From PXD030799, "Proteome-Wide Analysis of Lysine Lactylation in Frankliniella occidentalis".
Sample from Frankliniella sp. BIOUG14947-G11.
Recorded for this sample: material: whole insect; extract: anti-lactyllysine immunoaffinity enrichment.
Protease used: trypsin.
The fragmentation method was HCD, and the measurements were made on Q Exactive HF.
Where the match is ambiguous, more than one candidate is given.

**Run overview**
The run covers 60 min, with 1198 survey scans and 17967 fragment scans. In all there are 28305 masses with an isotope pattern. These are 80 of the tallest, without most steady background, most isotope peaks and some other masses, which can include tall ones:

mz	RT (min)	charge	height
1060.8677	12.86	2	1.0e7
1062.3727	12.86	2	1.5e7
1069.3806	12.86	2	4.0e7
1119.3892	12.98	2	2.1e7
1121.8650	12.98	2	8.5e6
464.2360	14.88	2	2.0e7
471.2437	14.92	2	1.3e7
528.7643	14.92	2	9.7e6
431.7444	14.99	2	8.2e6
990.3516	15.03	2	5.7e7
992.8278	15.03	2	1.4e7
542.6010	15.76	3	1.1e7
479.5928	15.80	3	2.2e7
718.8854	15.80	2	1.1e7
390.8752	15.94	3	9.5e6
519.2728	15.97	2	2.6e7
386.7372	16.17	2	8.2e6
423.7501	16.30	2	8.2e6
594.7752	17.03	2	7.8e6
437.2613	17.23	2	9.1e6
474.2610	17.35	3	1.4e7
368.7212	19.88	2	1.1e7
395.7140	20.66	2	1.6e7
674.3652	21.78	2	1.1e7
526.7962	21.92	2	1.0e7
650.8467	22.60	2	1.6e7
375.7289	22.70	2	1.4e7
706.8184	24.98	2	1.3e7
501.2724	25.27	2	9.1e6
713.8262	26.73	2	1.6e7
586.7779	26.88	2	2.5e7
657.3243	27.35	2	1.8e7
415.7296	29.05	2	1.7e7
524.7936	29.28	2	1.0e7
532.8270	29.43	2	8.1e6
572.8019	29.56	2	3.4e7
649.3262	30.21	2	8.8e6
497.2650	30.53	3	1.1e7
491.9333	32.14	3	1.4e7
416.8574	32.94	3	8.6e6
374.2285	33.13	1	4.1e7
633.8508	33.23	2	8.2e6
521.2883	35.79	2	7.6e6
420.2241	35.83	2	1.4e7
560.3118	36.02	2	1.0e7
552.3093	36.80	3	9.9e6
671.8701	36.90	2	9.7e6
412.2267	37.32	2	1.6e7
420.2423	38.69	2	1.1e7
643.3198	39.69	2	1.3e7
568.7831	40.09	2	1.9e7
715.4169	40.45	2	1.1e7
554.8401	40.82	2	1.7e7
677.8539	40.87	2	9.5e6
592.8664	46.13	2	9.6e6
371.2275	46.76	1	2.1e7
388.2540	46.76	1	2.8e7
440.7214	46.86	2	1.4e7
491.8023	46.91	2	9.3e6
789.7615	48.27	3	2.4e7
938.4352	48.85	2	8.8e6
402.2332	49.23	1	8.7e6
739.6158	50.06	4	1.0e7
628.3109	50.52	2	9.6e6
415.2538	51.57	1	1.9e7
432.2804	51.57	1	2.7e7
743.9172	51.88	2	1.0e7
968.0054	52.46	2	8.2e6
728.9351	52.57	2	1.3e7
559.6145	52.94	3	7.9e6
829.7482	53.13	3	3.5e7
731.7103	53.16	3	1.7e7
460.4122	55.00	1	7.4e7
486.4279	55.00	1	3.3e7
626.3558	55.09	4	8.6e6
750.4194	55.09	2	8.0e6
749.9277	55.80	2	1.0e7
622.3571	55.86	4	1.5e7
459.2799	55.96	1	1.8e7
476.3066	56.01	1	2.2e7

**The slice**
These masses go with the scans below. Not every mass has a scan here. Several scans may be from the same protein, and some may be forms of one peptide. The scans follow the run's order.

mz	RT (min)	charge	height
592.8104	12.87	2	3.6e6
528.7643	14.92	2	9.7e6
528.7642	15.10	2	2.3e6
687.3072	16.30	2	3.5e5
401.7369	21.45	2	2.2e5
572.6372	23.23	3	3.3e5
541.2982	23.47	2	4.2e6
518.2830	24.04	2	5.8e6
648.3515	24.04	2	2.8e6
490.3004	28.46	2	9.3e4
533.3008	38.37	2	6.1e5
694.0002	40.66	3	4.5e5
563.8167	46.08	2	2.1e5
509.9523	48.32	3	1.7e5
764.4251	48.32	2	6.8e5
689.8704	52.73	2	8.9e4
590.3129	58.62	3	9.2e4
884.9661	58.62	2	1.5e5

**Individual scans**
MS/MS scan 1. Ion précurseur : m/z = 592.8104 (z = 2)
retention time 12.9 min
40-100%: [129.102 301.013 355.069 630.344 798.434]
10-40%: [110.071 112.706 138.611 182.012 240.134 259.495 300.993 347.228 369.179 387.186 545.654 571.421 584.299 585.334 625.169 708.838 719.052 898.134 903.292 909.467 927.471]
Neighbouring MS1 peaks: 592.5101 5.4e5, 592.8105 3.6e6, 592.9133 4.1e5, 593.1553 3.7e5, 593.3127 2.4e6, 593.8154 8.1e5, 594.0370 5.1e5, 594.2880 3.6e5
Annotated peaks: 347.228 is y2 +K(lac)K, 630.344 is y5 +PGE, 798.434 is y7 +PA, 927.471 is y8 +E, 387.186 is b3 +KEE, 129.102 is y1-H2O, 909.467 is y8-H2O, 240.134 is b2-H2O, 369.179 is b3-H2O, 584.299 is p-NH3++
Match: KEEPAPGEK(lac)K
Reliability: 35%
From: Myosin heavy chain, muscle isoform X3 (LOC113201709, A0A9C6X1S5, Frankliniella occidentalis), if the peptide is right

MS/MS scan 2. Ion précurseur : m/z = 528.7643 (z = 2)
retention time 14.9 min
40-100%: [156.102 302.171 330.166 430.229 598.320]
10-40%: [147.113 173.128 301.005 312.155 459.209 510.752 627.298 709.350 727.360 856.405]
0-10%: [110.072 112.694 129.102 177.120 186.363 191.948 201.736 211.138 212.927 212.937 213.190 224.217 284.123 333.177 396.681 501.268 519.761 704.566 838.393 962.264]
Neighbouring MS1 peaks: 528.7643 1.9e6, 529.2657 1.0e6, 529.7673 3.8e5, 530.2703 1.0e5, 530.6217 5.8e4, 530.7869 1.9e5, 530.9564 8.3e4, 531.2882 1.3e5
Annotated peaks: 147.113 is y1 +K, 333.177 is y3 +GE, 430.229 is y4 +P, 501.268 is y5 +A, 598.320 is y6 +P, 727.360 is y7 +E, 856.405 is y8 +E, 330.166 is b2 +K(lac)E, 459.209 is b3 +E, 627.298 is b5 +PA, 129.102 is y1-H2O, 709.350 is y7-H2O, 838.393 is y8-H2O, 312.155 is b2-H2O, 173.128 is a1, 302.171 is a2, 519.761 is p-H2O++, 284.123 is int(PGE)
Match: K(lac)EEPAPGEK
Reliability: 90%
From: Myosin heavy chain, muscle isoform X3 (LOC113201709, A0A9C6X1S5, Frankliniella occidentalis)

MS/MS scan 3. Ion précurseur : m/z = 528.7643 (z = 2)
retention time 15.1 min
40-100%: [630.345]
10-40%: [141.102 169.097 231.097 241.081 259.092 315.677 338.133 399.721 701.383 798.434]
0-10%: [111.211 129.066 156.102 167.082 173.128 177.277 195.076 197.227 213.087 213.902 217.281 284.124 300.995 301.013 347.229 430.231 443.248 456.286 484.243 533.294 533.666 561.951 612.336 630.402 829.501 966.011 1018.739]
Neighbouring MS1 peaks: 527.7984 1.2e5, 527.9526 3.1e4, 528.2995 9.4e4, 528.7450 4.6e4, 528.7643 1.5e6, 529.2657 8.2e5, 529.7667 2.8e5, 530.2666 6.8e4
Annotated peaks: 347.229 is y2 +K(lac)K, 533.294 is y4 +GE, 630.345 is y5 +P, 315.677 is y5++, 701.383 is y6 +A, 798.434 is y7 +P, 399.721 is y7++, 259.092 is b2 +EE, 612.336 is y5-H2O, 241.081 is b2-H2O, 338.133 is b3-H2O, 231.097 is a2, 141.102 is int(PA-CO), 169.097 is int(PA), 284.124 is int(PGE), 484.243 is int(PGEK(lac))
Match: EEPAPGEK(lac)K
Reliability: 60%
Could also be: EEPAPGEKK(lac) 30%
From: Myosin heavy chain, muscle isoform X3 (LOC113201709, A0A9C6X1S5, Frankliniella occidentalis)

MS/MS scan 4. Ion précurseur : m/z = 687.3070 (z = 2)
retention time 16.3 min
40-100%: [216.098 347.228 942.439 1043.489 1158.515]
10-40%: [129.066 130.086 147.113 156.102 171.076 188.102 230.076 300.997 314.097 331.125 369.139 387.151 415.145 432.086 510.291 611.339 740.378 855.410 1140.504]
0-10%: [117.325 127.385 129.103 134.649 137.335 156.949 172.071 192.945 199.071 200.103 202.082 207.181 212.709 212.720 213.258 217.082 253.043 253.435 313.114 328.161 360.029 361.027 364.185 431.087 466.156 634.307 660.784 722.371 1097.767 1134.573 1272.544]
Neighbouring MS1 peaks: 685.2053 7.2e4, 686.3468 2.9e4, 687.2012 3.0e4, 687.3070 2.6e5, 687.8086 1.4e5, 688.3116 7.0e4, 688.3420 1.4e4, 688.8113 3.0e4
Annotated peaks: 147.113 is y1 +K, 347.228 is y2 +K(lac), 510.291 is y3 +Y, 611.339 is y4 +T, 740.378 is y5 +E, 855.410 is y6 +D, 942.439 is y7 +S, 1043.489 is y8 +T, 1158.515 is y9 +D, 216.098 is b2 +TN, 331.125 is b3 +D, 129.103 is y1-H2O, 130.086 is y1-NH3, 722.371 is y5-H2O, 1140.504 is y9-H2O, 199.071 is b2-NH3, 313.114 is b3-H2O, 314.097 is b3-NH3, 415.145 is b4-NH3, 188.102 is a2, 202.082 is int(ND-CO), 217.082 is int(DT), 230.076 is int(ND), 364.185 is int(YK(lac))
Match: TNDTSDETYK(lac)K
Reliability: 90%
From: Hydroxyacyl-coenzyme A dehydrogenase, mitochondrial (LOC113217276, A0A6J1TQ85, Frankliniella occidentalis)

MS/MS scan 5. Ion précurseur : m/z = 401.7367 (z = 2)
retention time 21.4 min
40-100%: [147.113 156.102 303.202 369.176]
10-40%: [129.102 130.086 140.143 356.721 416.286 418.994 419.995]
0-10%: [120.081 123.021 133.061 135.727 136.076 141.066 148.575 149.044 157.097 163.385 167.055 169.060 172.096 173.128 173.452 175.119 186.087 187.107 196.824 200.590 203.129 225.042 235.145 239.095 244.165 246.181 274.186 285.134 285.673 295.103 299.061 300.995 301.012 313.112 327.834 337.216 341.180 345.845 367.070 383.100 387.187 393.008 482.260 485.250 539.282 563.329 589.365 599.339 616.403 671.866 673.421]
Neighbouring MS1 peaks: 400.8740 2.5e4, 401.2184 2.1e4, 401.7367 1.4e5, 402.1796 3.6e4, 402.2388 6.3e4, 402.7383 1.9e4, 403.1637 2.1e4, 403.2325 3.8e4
Annotated peaks: 147.113 is y1 +K, 246.181 is y2 +V, 303.202 is y3 +G, 416.286 is y4 +L, 616.403 is y5 +K(lac), 673.421 is y6 +G, 337.216 is y6++, 387.187 is b3 +EGK(lac), 129.102 is y1-H2O, 130.086 is y1-NH3, 169.060 is b2-H2O, 369.176 is b3-H2O, 482.260 is b4-H2O, 539.282 is b5-H2O, 157.097 is int(GV)
Match: EGK(lac)LGVK
Reliability: 90%
From: Hydroxyacyl-coenzyme A dehydrogenase, mitochondrial (LOC113217276, A0A6J1TQ85, Frankliniella occidentalis)

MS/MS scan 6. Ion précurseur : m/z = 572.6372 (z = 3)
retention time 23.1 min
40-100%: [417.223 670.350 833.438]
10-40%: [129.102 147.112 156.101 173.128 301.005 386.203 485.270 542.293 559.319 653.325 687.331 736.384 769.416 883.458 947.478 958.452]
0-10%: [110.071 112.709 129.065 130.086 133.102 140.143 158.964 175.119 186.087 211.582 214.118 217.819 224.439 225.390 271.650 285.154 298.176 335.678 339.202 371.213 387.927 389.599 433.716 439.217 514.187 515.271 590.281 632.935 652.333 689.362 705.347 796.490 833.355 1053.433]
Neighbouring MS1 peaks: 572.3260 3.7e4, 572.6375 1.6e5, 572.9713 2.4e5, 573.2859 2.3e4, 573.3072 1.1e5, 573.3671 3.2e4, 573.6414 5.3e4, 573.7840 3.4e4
Annotated peaks: 147.112 is y1 +K, 439.217 is y3 +YE, 736.384 is y5 +PK(lac), 833.438 is y6 +P, 417.223 is y6++, 947.478 is y7 +N, 386.203 is b3 +KEQ, 485.270 is b4 +V, 542.293 is b5 +G, 271.650 is b5++, 670.350 is b6 +Q, 335.678 is b6++, 769.416 is b7 +V, 883.458 is b8 +N, 129.102 is y1-H2O, 130.086 is y1-NH3, 652.333 is b6-H2O, 653.325 is b6-NH3, 433.716 is b8-NH3++, 186.087 is int(GQ), 214.118 is int(VN), 285.154 is int(QVG), 298.176 is int(PK(lac)), 590.281 is int(PK(lac)YE), 687.331 is int(PPK(lac)YE)
Match: KEQVGQVNPPK(lac)YEK
Reliability: 90%
From: Myosin heavy chain, muscle isoform X3 (LOC113201709, A0A9C6X1S5, Frankliniella occidentalis)

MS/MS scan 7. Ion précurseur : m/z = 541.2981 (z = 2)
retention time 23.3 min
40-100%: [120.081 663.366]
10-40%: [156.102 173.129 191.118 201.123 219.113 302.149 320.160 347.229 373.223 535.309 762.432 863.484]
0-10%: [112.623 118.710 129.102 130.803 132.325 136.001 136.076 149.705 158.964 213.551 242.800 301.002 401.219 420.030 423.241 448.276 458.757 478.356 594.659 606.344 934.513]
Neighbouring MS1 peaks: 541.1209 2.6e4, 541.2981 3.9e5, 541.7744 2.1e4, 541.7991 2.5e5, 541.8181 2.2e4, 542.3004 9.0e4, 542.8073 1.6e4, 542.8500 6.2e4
Annotated peaks: 347.229 is y2 +K(lac)K, 448.276 is y3 +T, 535.309 is y4 +S, 606.344 is y5 +A, 663.366 is y6 +G, 762.432 is y7 +V, 863.484 is y8 +T, 934.513 is y9 +A, 219.113 is b2 +FA, 320.160 is b3 +T, 129.102 is y1-H2O, 423.241 is y8-H2O++, 458.757 is y9-H2O++, 302.149 is b3-H2O, 401.219 is b4-H2O, 191.118 is a2, 173.129 is int(TV-CO), 201.123 is int(TV), 120.081 is immonium F
Match: FATVGASTK(lac)K
Reliability: 90%
From: Myosin heavy chain, muscle isoform X3 (LOC113201709, A0A9C6X1S5, Frankliniella occidentalis)

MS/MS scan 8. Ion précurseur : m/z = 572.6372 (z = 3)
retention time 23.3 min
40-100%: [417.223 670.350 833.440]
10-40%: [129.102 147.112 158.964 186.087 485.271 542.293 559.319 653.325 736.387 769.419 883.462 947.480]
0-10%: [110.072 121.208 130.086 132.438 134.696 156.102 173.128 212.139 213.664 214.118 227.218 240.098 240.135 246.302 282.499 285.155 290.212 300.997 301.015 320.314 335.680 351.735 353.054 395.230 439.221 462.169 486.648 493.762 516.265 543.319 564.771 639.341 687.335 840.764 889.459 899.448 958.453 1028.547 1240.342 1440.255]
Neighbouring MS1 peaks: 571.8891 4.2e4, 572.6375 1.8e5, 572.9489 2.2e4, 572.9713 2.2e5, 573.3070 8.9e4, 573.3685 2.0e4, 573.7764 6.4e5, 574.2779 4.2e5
Same precursor as scan 6 and at about the same time. The peaks in common include scan 6's b7, b8, y1, y3, y5, y6, y6++ and y7.
Annotated peaks: 147.112 is y1 +K, 439.221 is y3 +YE, 736.387 is y5 +PK(lac), 833.440 is y6 +P, 417.223 is y6++, 947.480 is y7 +N, 485.271 is b4, 542.293 is b5 +G, 670.350 is b6 +Q, 335.680 is b6++, 769.419 is b7 +V, 883.462 is b8 +N, 129.102 is y1-H2O, 130.086 is y1-NH3, 1028.547 is y8-H2O, 240.135 is b2-H2O, 653.325 is b6-NH3, 186.087 is int(GQ), 214.118 is int(VN), 285.155 is int(QVG), 395.230 is int(PPK(lac)), 687.335 is int(PPK(lac)YE)
Match: KEQVGQVNPPK(lac)YEK
Reliability: 90%
From: Myosin heavy chain, muscle isoform X3 (LOC113201709, A0A9C6X1S5, Frankliniella occidentalis)

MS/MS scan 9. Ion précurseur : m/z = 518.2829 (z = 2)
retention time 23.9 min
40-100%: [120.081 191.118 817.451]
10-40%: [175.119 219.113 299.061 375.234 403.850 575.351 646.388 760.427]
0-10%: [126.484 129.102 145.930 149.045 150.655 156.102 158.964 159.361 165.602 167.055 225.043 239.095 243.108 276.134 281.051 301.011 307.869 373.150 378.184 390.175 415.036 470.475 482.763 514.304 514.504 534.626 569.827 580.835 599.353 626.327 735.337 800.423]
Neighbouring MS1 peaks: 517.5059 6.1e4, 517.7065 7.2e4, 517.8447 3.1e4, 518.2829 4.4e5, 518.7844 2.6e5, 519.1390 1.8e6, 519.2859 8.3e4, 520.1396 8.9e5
Annotated peaks: 175.119 is y1 +R, 375.234 is y3 +TV, 575.351 is y4 +K(lac), 646.388 is y5 +A, 760.427 is y6 +N, 817.451 is y7 +G, 482.763 is y8++ +F, 219.113 is b2 +AF, 276.134 is b3 +G, 390.175 is b4 +N, 800.423 is y7-NH3, 373.150 is b4-NH3, 191.118 is a2, 243.108 is int(GNA), 120.081 is immonium F
Match: AFGNAK(lac)TVR
Reliability: 90%
From: Myosin heavy chain, muscle isoform X3 (LOC113201709, A0A9C6X1S5, Frankliniella occidentalis)

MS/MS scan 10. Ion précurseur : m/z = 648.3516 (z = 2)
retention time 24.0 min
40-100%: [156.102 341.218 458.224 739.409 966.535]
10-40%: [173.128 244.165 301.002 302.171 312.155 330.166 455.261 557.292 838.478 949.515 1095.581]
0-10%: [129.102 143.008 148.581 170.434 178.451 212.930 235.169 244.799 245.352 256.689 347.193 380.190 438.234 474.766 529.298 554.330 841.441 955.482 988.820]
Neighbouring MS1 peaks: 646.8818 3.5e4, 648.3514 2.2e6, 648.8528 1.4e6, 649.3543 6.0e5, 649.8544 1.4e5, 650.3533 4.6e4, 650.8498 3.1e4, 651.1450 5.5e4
Annotated peaks: 244.165 is y2 +PK, 341.218 is y3 +P, 455.261 is y4 +N, 554.330 is y5 +V, 739.409 is y7 +GQ, 838.478 is y8 +V, 966.535 is y9 +Q, 1095.581 is y10 +E, 330.166 is b2 +K(lac)E, 458.224 is b3 +Q, 557.292 is b4 +V, 841.441 is b7 +GQV, 955.482 is b8 +N, 129.102 is y1-H2O, 438.234 is y4-NH3, 949.515 is y9-NH3, 312.155 is b2-H2O, 173.128 is a1, 302.171 is a2, 529.298 is a4
Match: K(lac)EQVGQVNPPK
Reliability: 90%
From: Myosin heavy chain, muscle isoform X3 (LOC113201709, A0A9C6X1S5, Frankliniella occidentalis)

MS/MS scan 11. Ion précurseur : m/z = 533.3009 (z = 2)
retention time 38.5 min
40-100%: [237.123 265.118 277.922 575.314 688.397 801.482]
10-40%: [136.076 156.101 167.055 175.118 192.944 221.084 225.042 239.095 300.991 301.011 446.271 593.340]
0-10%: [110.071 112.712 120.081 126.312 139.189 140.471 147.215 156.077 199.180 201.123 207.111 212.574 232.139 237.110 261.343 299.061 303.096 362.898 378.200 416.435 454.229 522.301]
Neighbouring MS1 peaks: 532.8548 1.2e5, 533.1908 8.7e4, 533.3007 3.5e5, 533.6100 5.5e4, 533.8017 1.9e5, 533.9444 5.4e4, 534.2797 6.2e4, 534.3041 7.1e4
Annotated peaks: 175.118 is y1 +R, 446.271 is y3 +K(lac)A, 575.314 is y4 +E, 688.397 is y5 +L, 801.482 is y6 +L, 265.118 is b2 +TY, 378.200 is b3 +L, 237.123 is a2, 136.076 is immonium Y
Match: TYLLEK(lac)AR
Reliability: 90%
From: Myosin heavy chain, muscle isoform X3 (LOC113201709, A0A9C6X1S5, Frankliniella occidentalis)

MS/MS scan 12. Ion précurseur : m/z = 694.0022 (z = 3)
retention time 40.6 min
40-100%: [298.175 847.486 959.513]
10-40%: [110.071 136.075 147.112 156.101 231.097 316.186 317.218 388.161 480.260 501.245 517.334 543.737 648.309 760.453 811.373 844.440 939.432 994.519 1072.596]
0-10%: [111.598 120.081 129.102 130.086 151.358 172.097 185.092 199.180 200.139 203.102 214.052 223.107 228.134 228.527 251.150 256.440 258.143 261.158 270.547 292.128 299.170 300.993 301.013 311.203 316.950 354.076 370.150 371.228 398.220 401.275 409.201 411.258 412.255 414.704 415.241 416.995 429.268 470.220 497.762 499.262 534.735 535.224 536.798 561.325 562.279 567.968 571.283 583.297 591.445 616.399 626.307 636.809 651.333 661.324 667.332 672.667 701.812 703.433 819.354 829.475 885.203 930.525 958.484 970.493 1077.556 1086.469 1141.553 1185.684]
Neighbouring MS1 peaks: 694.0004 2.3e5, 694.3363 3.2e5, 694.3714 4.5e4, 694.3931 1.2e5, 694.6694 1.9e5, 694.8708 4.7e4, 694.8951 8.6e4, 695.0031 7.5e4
Annotated peaks: 147.112 is y1 +K, 317.218 is y3 +GL, 388.161 is b3 +SYH, 501.245 is b4 +I, 648.309 is b5 +F, 811.373 is b6 +Y, 939.432 is b7 +Q, 470.220 is b7++, 1086.469 is b8 +M(ox), 543.737 is b8++, 129.102 is y1-H2O, 130.086 is y1-NH3, 370.150 is b3-H2O, 534.735 is b8-H2O++, 535.224 is b8-NH3++, 223.107 is a2, 371.228 is int(VK(hib)G), 398.220 is int(HIF), 110.071 is immonium H, 120.081 is immonium F, 136.075 is immonium Y
Match: SYHIFYQM(ox)MSGSVK(hib)GLK as its M+2 isotope
Reliability: 90%
From: Myosin heavy chain, muscle isoform X3 (LOC113201709, A0A9C6X1S5, Frankliniella occidentalis)

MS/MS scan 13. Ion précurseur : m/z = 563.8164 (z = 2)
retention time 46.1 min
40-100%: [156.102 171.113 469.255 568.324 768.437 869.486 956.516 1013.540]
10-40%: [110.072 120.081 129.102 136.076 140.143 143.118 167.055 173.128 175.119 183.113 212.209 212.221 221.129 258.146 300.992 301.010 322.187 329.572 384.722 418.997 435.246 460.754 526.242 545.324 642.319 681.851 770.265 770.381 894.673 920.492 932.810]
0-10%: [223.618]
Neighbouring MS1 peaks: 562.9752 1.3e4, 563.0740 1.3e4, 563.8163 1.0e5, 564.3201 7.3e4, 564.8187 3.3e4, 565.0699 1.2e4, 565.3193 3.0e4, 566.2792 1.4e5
Annotated peaks: 175.119 is y1 +R, 322.187 is y2 +F, 469.255 is y3 +F, 568.324 is y4 +V, 768.437 is y5 +K(lac), 384.722 is y5++, 869.486 is y6 +T, 435.246 is y6++, 956.516 is y7 +S, 1013.540 is y8 +G, 171.113 is b2 +LG, 258.146 is b3 +S, 143.118 is a2, 120.081 is immonium F
Match: LGSTK(lac)VFFR
Reliability: 90%
From: a variant or close relative of Myosin heavy chain, muscle isoform X3 (LOC113201709, A0A9C6X1S5, Frankliniella occidentalis)

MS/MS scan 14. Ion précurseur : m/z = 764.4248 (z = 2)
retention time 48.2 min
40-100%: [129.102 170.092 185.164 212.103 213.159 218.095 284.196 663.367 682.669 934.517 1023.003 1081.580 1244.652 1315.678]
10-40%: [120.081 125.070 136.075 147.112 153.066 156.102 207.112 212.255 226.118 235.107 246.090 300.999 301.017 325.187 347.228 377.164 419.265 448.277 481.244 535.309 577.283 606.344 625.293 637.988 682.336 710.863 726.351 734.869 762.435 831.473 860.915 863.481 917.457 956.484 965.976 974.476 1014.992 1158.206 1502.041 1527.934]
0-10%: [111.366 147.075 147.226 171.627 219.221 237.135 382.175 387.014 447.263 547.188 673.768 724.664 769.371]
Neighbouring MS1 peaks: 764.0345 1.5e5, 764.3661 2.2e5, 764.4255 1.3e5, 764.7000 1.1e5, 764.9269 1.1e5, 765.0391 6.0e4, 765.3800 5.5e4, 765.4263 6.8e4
Relative to scan 7, this peptide measures about 446.25 Da heavier. The peaks in common include that scan's y2, y3, y4, y5, y6, y7, y8 and y9.
Annotated peaks: 147.112 is y1 +K, 347.228 is y2 +K(lac), 448.277 is y3 +T, 535.309 is y4 +S, 606.344 is y5 +A, 663.367 is y6 +G, 762.435 is y7 +V, 863.481 is y8 +T, 934.517 is y9 +A, 1081.580 is y10 +F, 1244.652 is y11 +Y, 1315.678 is y12 +A, 213.159 is b2 +VI, 284.196 is b3 +A, 447.263 is b4 +Y, 129.102 is y1-H2O, 185.164 is a2, 419.265 is a4, 382.175 is int(AYF), 120.081 is immonium F, 136.075 is immonium Y
Match: VIAYFATVGASTK(lac)K
Reliability: 90%
From: Myosin heavy chain, muscle isoform X3 (LOC113201709, A0A9C6X1S5, Frankliniella occidentalis)

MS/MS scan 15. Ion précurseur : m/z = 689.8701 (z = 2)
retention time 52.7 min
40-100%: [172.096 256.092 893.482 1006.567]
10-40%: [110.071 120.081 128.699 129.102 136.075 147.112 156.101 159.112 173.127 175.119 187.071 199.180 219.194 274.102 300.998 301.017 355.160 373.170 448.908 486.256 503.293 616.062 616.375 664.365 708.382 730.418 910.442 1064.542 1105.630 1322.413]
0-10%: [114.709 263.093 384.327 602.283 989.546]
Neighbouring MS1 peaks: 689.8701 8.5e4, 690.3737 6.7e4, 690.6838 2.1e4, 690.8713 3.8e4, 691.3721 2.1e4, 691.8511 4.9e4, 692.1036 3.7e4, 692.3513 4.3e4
Annotated peaks: 175.119 is y1 +R, 503.293 is y3 +K(lac)Q, 616.375 is y4 +L, 730.418 is y5 +N, 893.482 is y6 +Y, 1006.567 is y7 +L, 1105.630 is y8 +V, 187.071 is b2 +DA, 274.102 is b3 +S, 373.170 is b4 +V, 486.256 is b5 +L, 989.546 is y7-NH3, 256.092 is b3-H2O, 355.160 is b4-H2O, 136.075 is immonium Y
Match: DASVLYNLK(lac)QR
Reliability: 90%
From: Myosin heavy chain, muscle isoform X3 (LOC113201709, A0A9C6X1S5, Frankliniella occidentalis)

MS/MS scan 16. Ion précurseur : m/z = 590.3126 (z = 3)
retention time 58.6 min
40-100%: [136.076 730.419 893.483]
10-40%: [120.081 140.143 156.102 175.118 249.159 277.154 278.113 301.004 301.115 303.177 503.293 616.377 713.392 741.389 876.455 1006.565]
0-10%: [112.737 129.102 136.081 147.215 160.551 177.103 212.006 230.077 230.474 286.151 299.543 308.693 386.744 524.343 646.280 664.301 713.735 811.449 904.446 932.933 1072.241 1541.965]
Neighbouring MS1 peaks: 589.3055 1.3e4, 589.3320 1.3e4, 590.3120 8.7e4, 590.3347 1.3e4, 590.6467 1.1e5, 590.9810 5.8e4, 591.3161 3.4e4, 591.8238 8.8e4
Compared with scan 15, this peptide measures about 390.19 Da heavier. Recurring here: scan 15's y1, y3, y4, y5, y6 and y7.
Annotated peaks: 175.118 is y1 +R, 303.177 is y2 +Q, 503.293 is y3 +K(lac), 616.377 is y4 +L, 308.693 is y4++, 730.419 is y5 +N, 893.483 is y6 +Y, 1006.565 is y7 +L, 277.154 is b2 +YL, 286.151 is y2-NH3, 713.392 is y5-NH3, 646.280 is b6-H2O, 249.159 is a2, 230.077 is int(ND), 278.113 is int(YN), 301.115 is int(NDA), 136.076 is immonium Y
Match: YLNDASVLYNLK(lac)QR
Reliability: 90%
From: Myosin heavy chain, muscle isoform X3 (LOC113201709, A0A9C6X1S5, Frankliniella occidentalis)

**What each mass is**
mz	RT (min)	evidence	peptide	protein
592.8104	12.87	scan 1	KEEPAPGEK(lac)K (only a guess)	Myosin heavy chain, muscle isoform X3 (A0A9C6X1S5), if the peptide is right
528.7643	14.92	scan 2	K(lac)EEPAPGEK	Myosin heavy chain, muscle isoform X3 (A0A9C6X1S5)
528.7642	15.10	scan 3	EEPAPGEK(lac)K (site uncertain)	Myosin heavy chain, muscle isoform X3 (A0A9C6X1S5)
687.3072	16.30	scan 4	TNDTSDETYK(lac)K	Hydroxyacyl-coenzyme A dehydrogenase, mitochondrial (A0A6J1TQ85)
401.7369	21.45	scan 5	EGK(lac)LGVK	Hydroxyacyl-coenzyme A dehydrogenase, mitochondrial (A0A6J1TQ85)
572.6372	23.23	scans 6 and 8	KEQVGQVNPPK(lac)YEK	Myosin heavy chain, muscle isoform X3 (A0A9C6X1S5)
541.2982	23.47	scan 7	FATVGASTK(lac)K	Myosin heavy chain, muscle isoform X3 (A0A9C6X1S5)
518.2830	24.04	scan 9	AFGNAK(lac)TVR	Myosin heavy chain, muscle isoform X3 (A0A9C6X1S5)
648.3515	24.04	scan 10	K(lac)EQVGQVNPPK	Myosin heavy chain, muscle isoform X3 (A0A9C6X1S5)
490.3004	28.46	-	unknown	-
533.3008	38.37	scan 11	TYLLEK(lac)AR	Myosin heavy chain, muscle isoform X3 (A0A9C6X1S5)
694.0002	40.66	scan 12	SYHIFYQM(ox)MSGSVK(hib)GLK as its M+2 isotope	Myosin heavy chain, muscle isoform X3 (A0A9C6X1S5)
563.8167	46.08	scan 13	LGSTK(lac)VFFR	a variant or close relative of Myosin heavy chain, muscle isoform X3 (A0A9C6X1S5)
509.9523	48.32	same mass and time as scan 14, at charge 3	VIAYFATVGASTK(lac)K	Myosin heavy chain, muscle isoform X3 (A0A9C6X1S5)
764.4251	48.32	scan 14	VIAYFATVGASTK(lac)K	Myosin heavy chain, muscle isoform X3 (A0A9C6X1S5)
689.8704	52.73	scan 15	DASVLYNLK(lac)QR	Myosin heavy chain, muscle isoform X3 (A0A9C6X1S5)
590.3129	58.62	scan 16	YLNDASVLYNLK(lac)QR	Myosin heavy chain, muscle isoform X3 (A0A9C6X1S5)
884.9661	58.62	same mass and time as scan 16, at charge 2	YLNDASVLYNLK(lac)QR	Myosin heavy chain, muscle isoform X3 (A0A9C6X1S5)

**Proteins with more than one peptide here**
- Scans 2, 3, 6, 7, 8, 9, 10, 11, 12, 13, 14, 15 and 16: 12 peptides of Myosin heavy chain, muscle isoform X3 (LOC113201709, A0A9C6X1S5, Frankliniella occidentalis) or of its close relatives. Scan 1 may belong here too.
- Scans 4 and 5: 2 peptides of Hydroxyacyl-coenzyme A dehydrogenase, mitochondrial (LOC113217276, A0A6J1TQ85, Frankliniella occidentalis). These scans cover residues 181-191 and 294-300 of its 311 residues.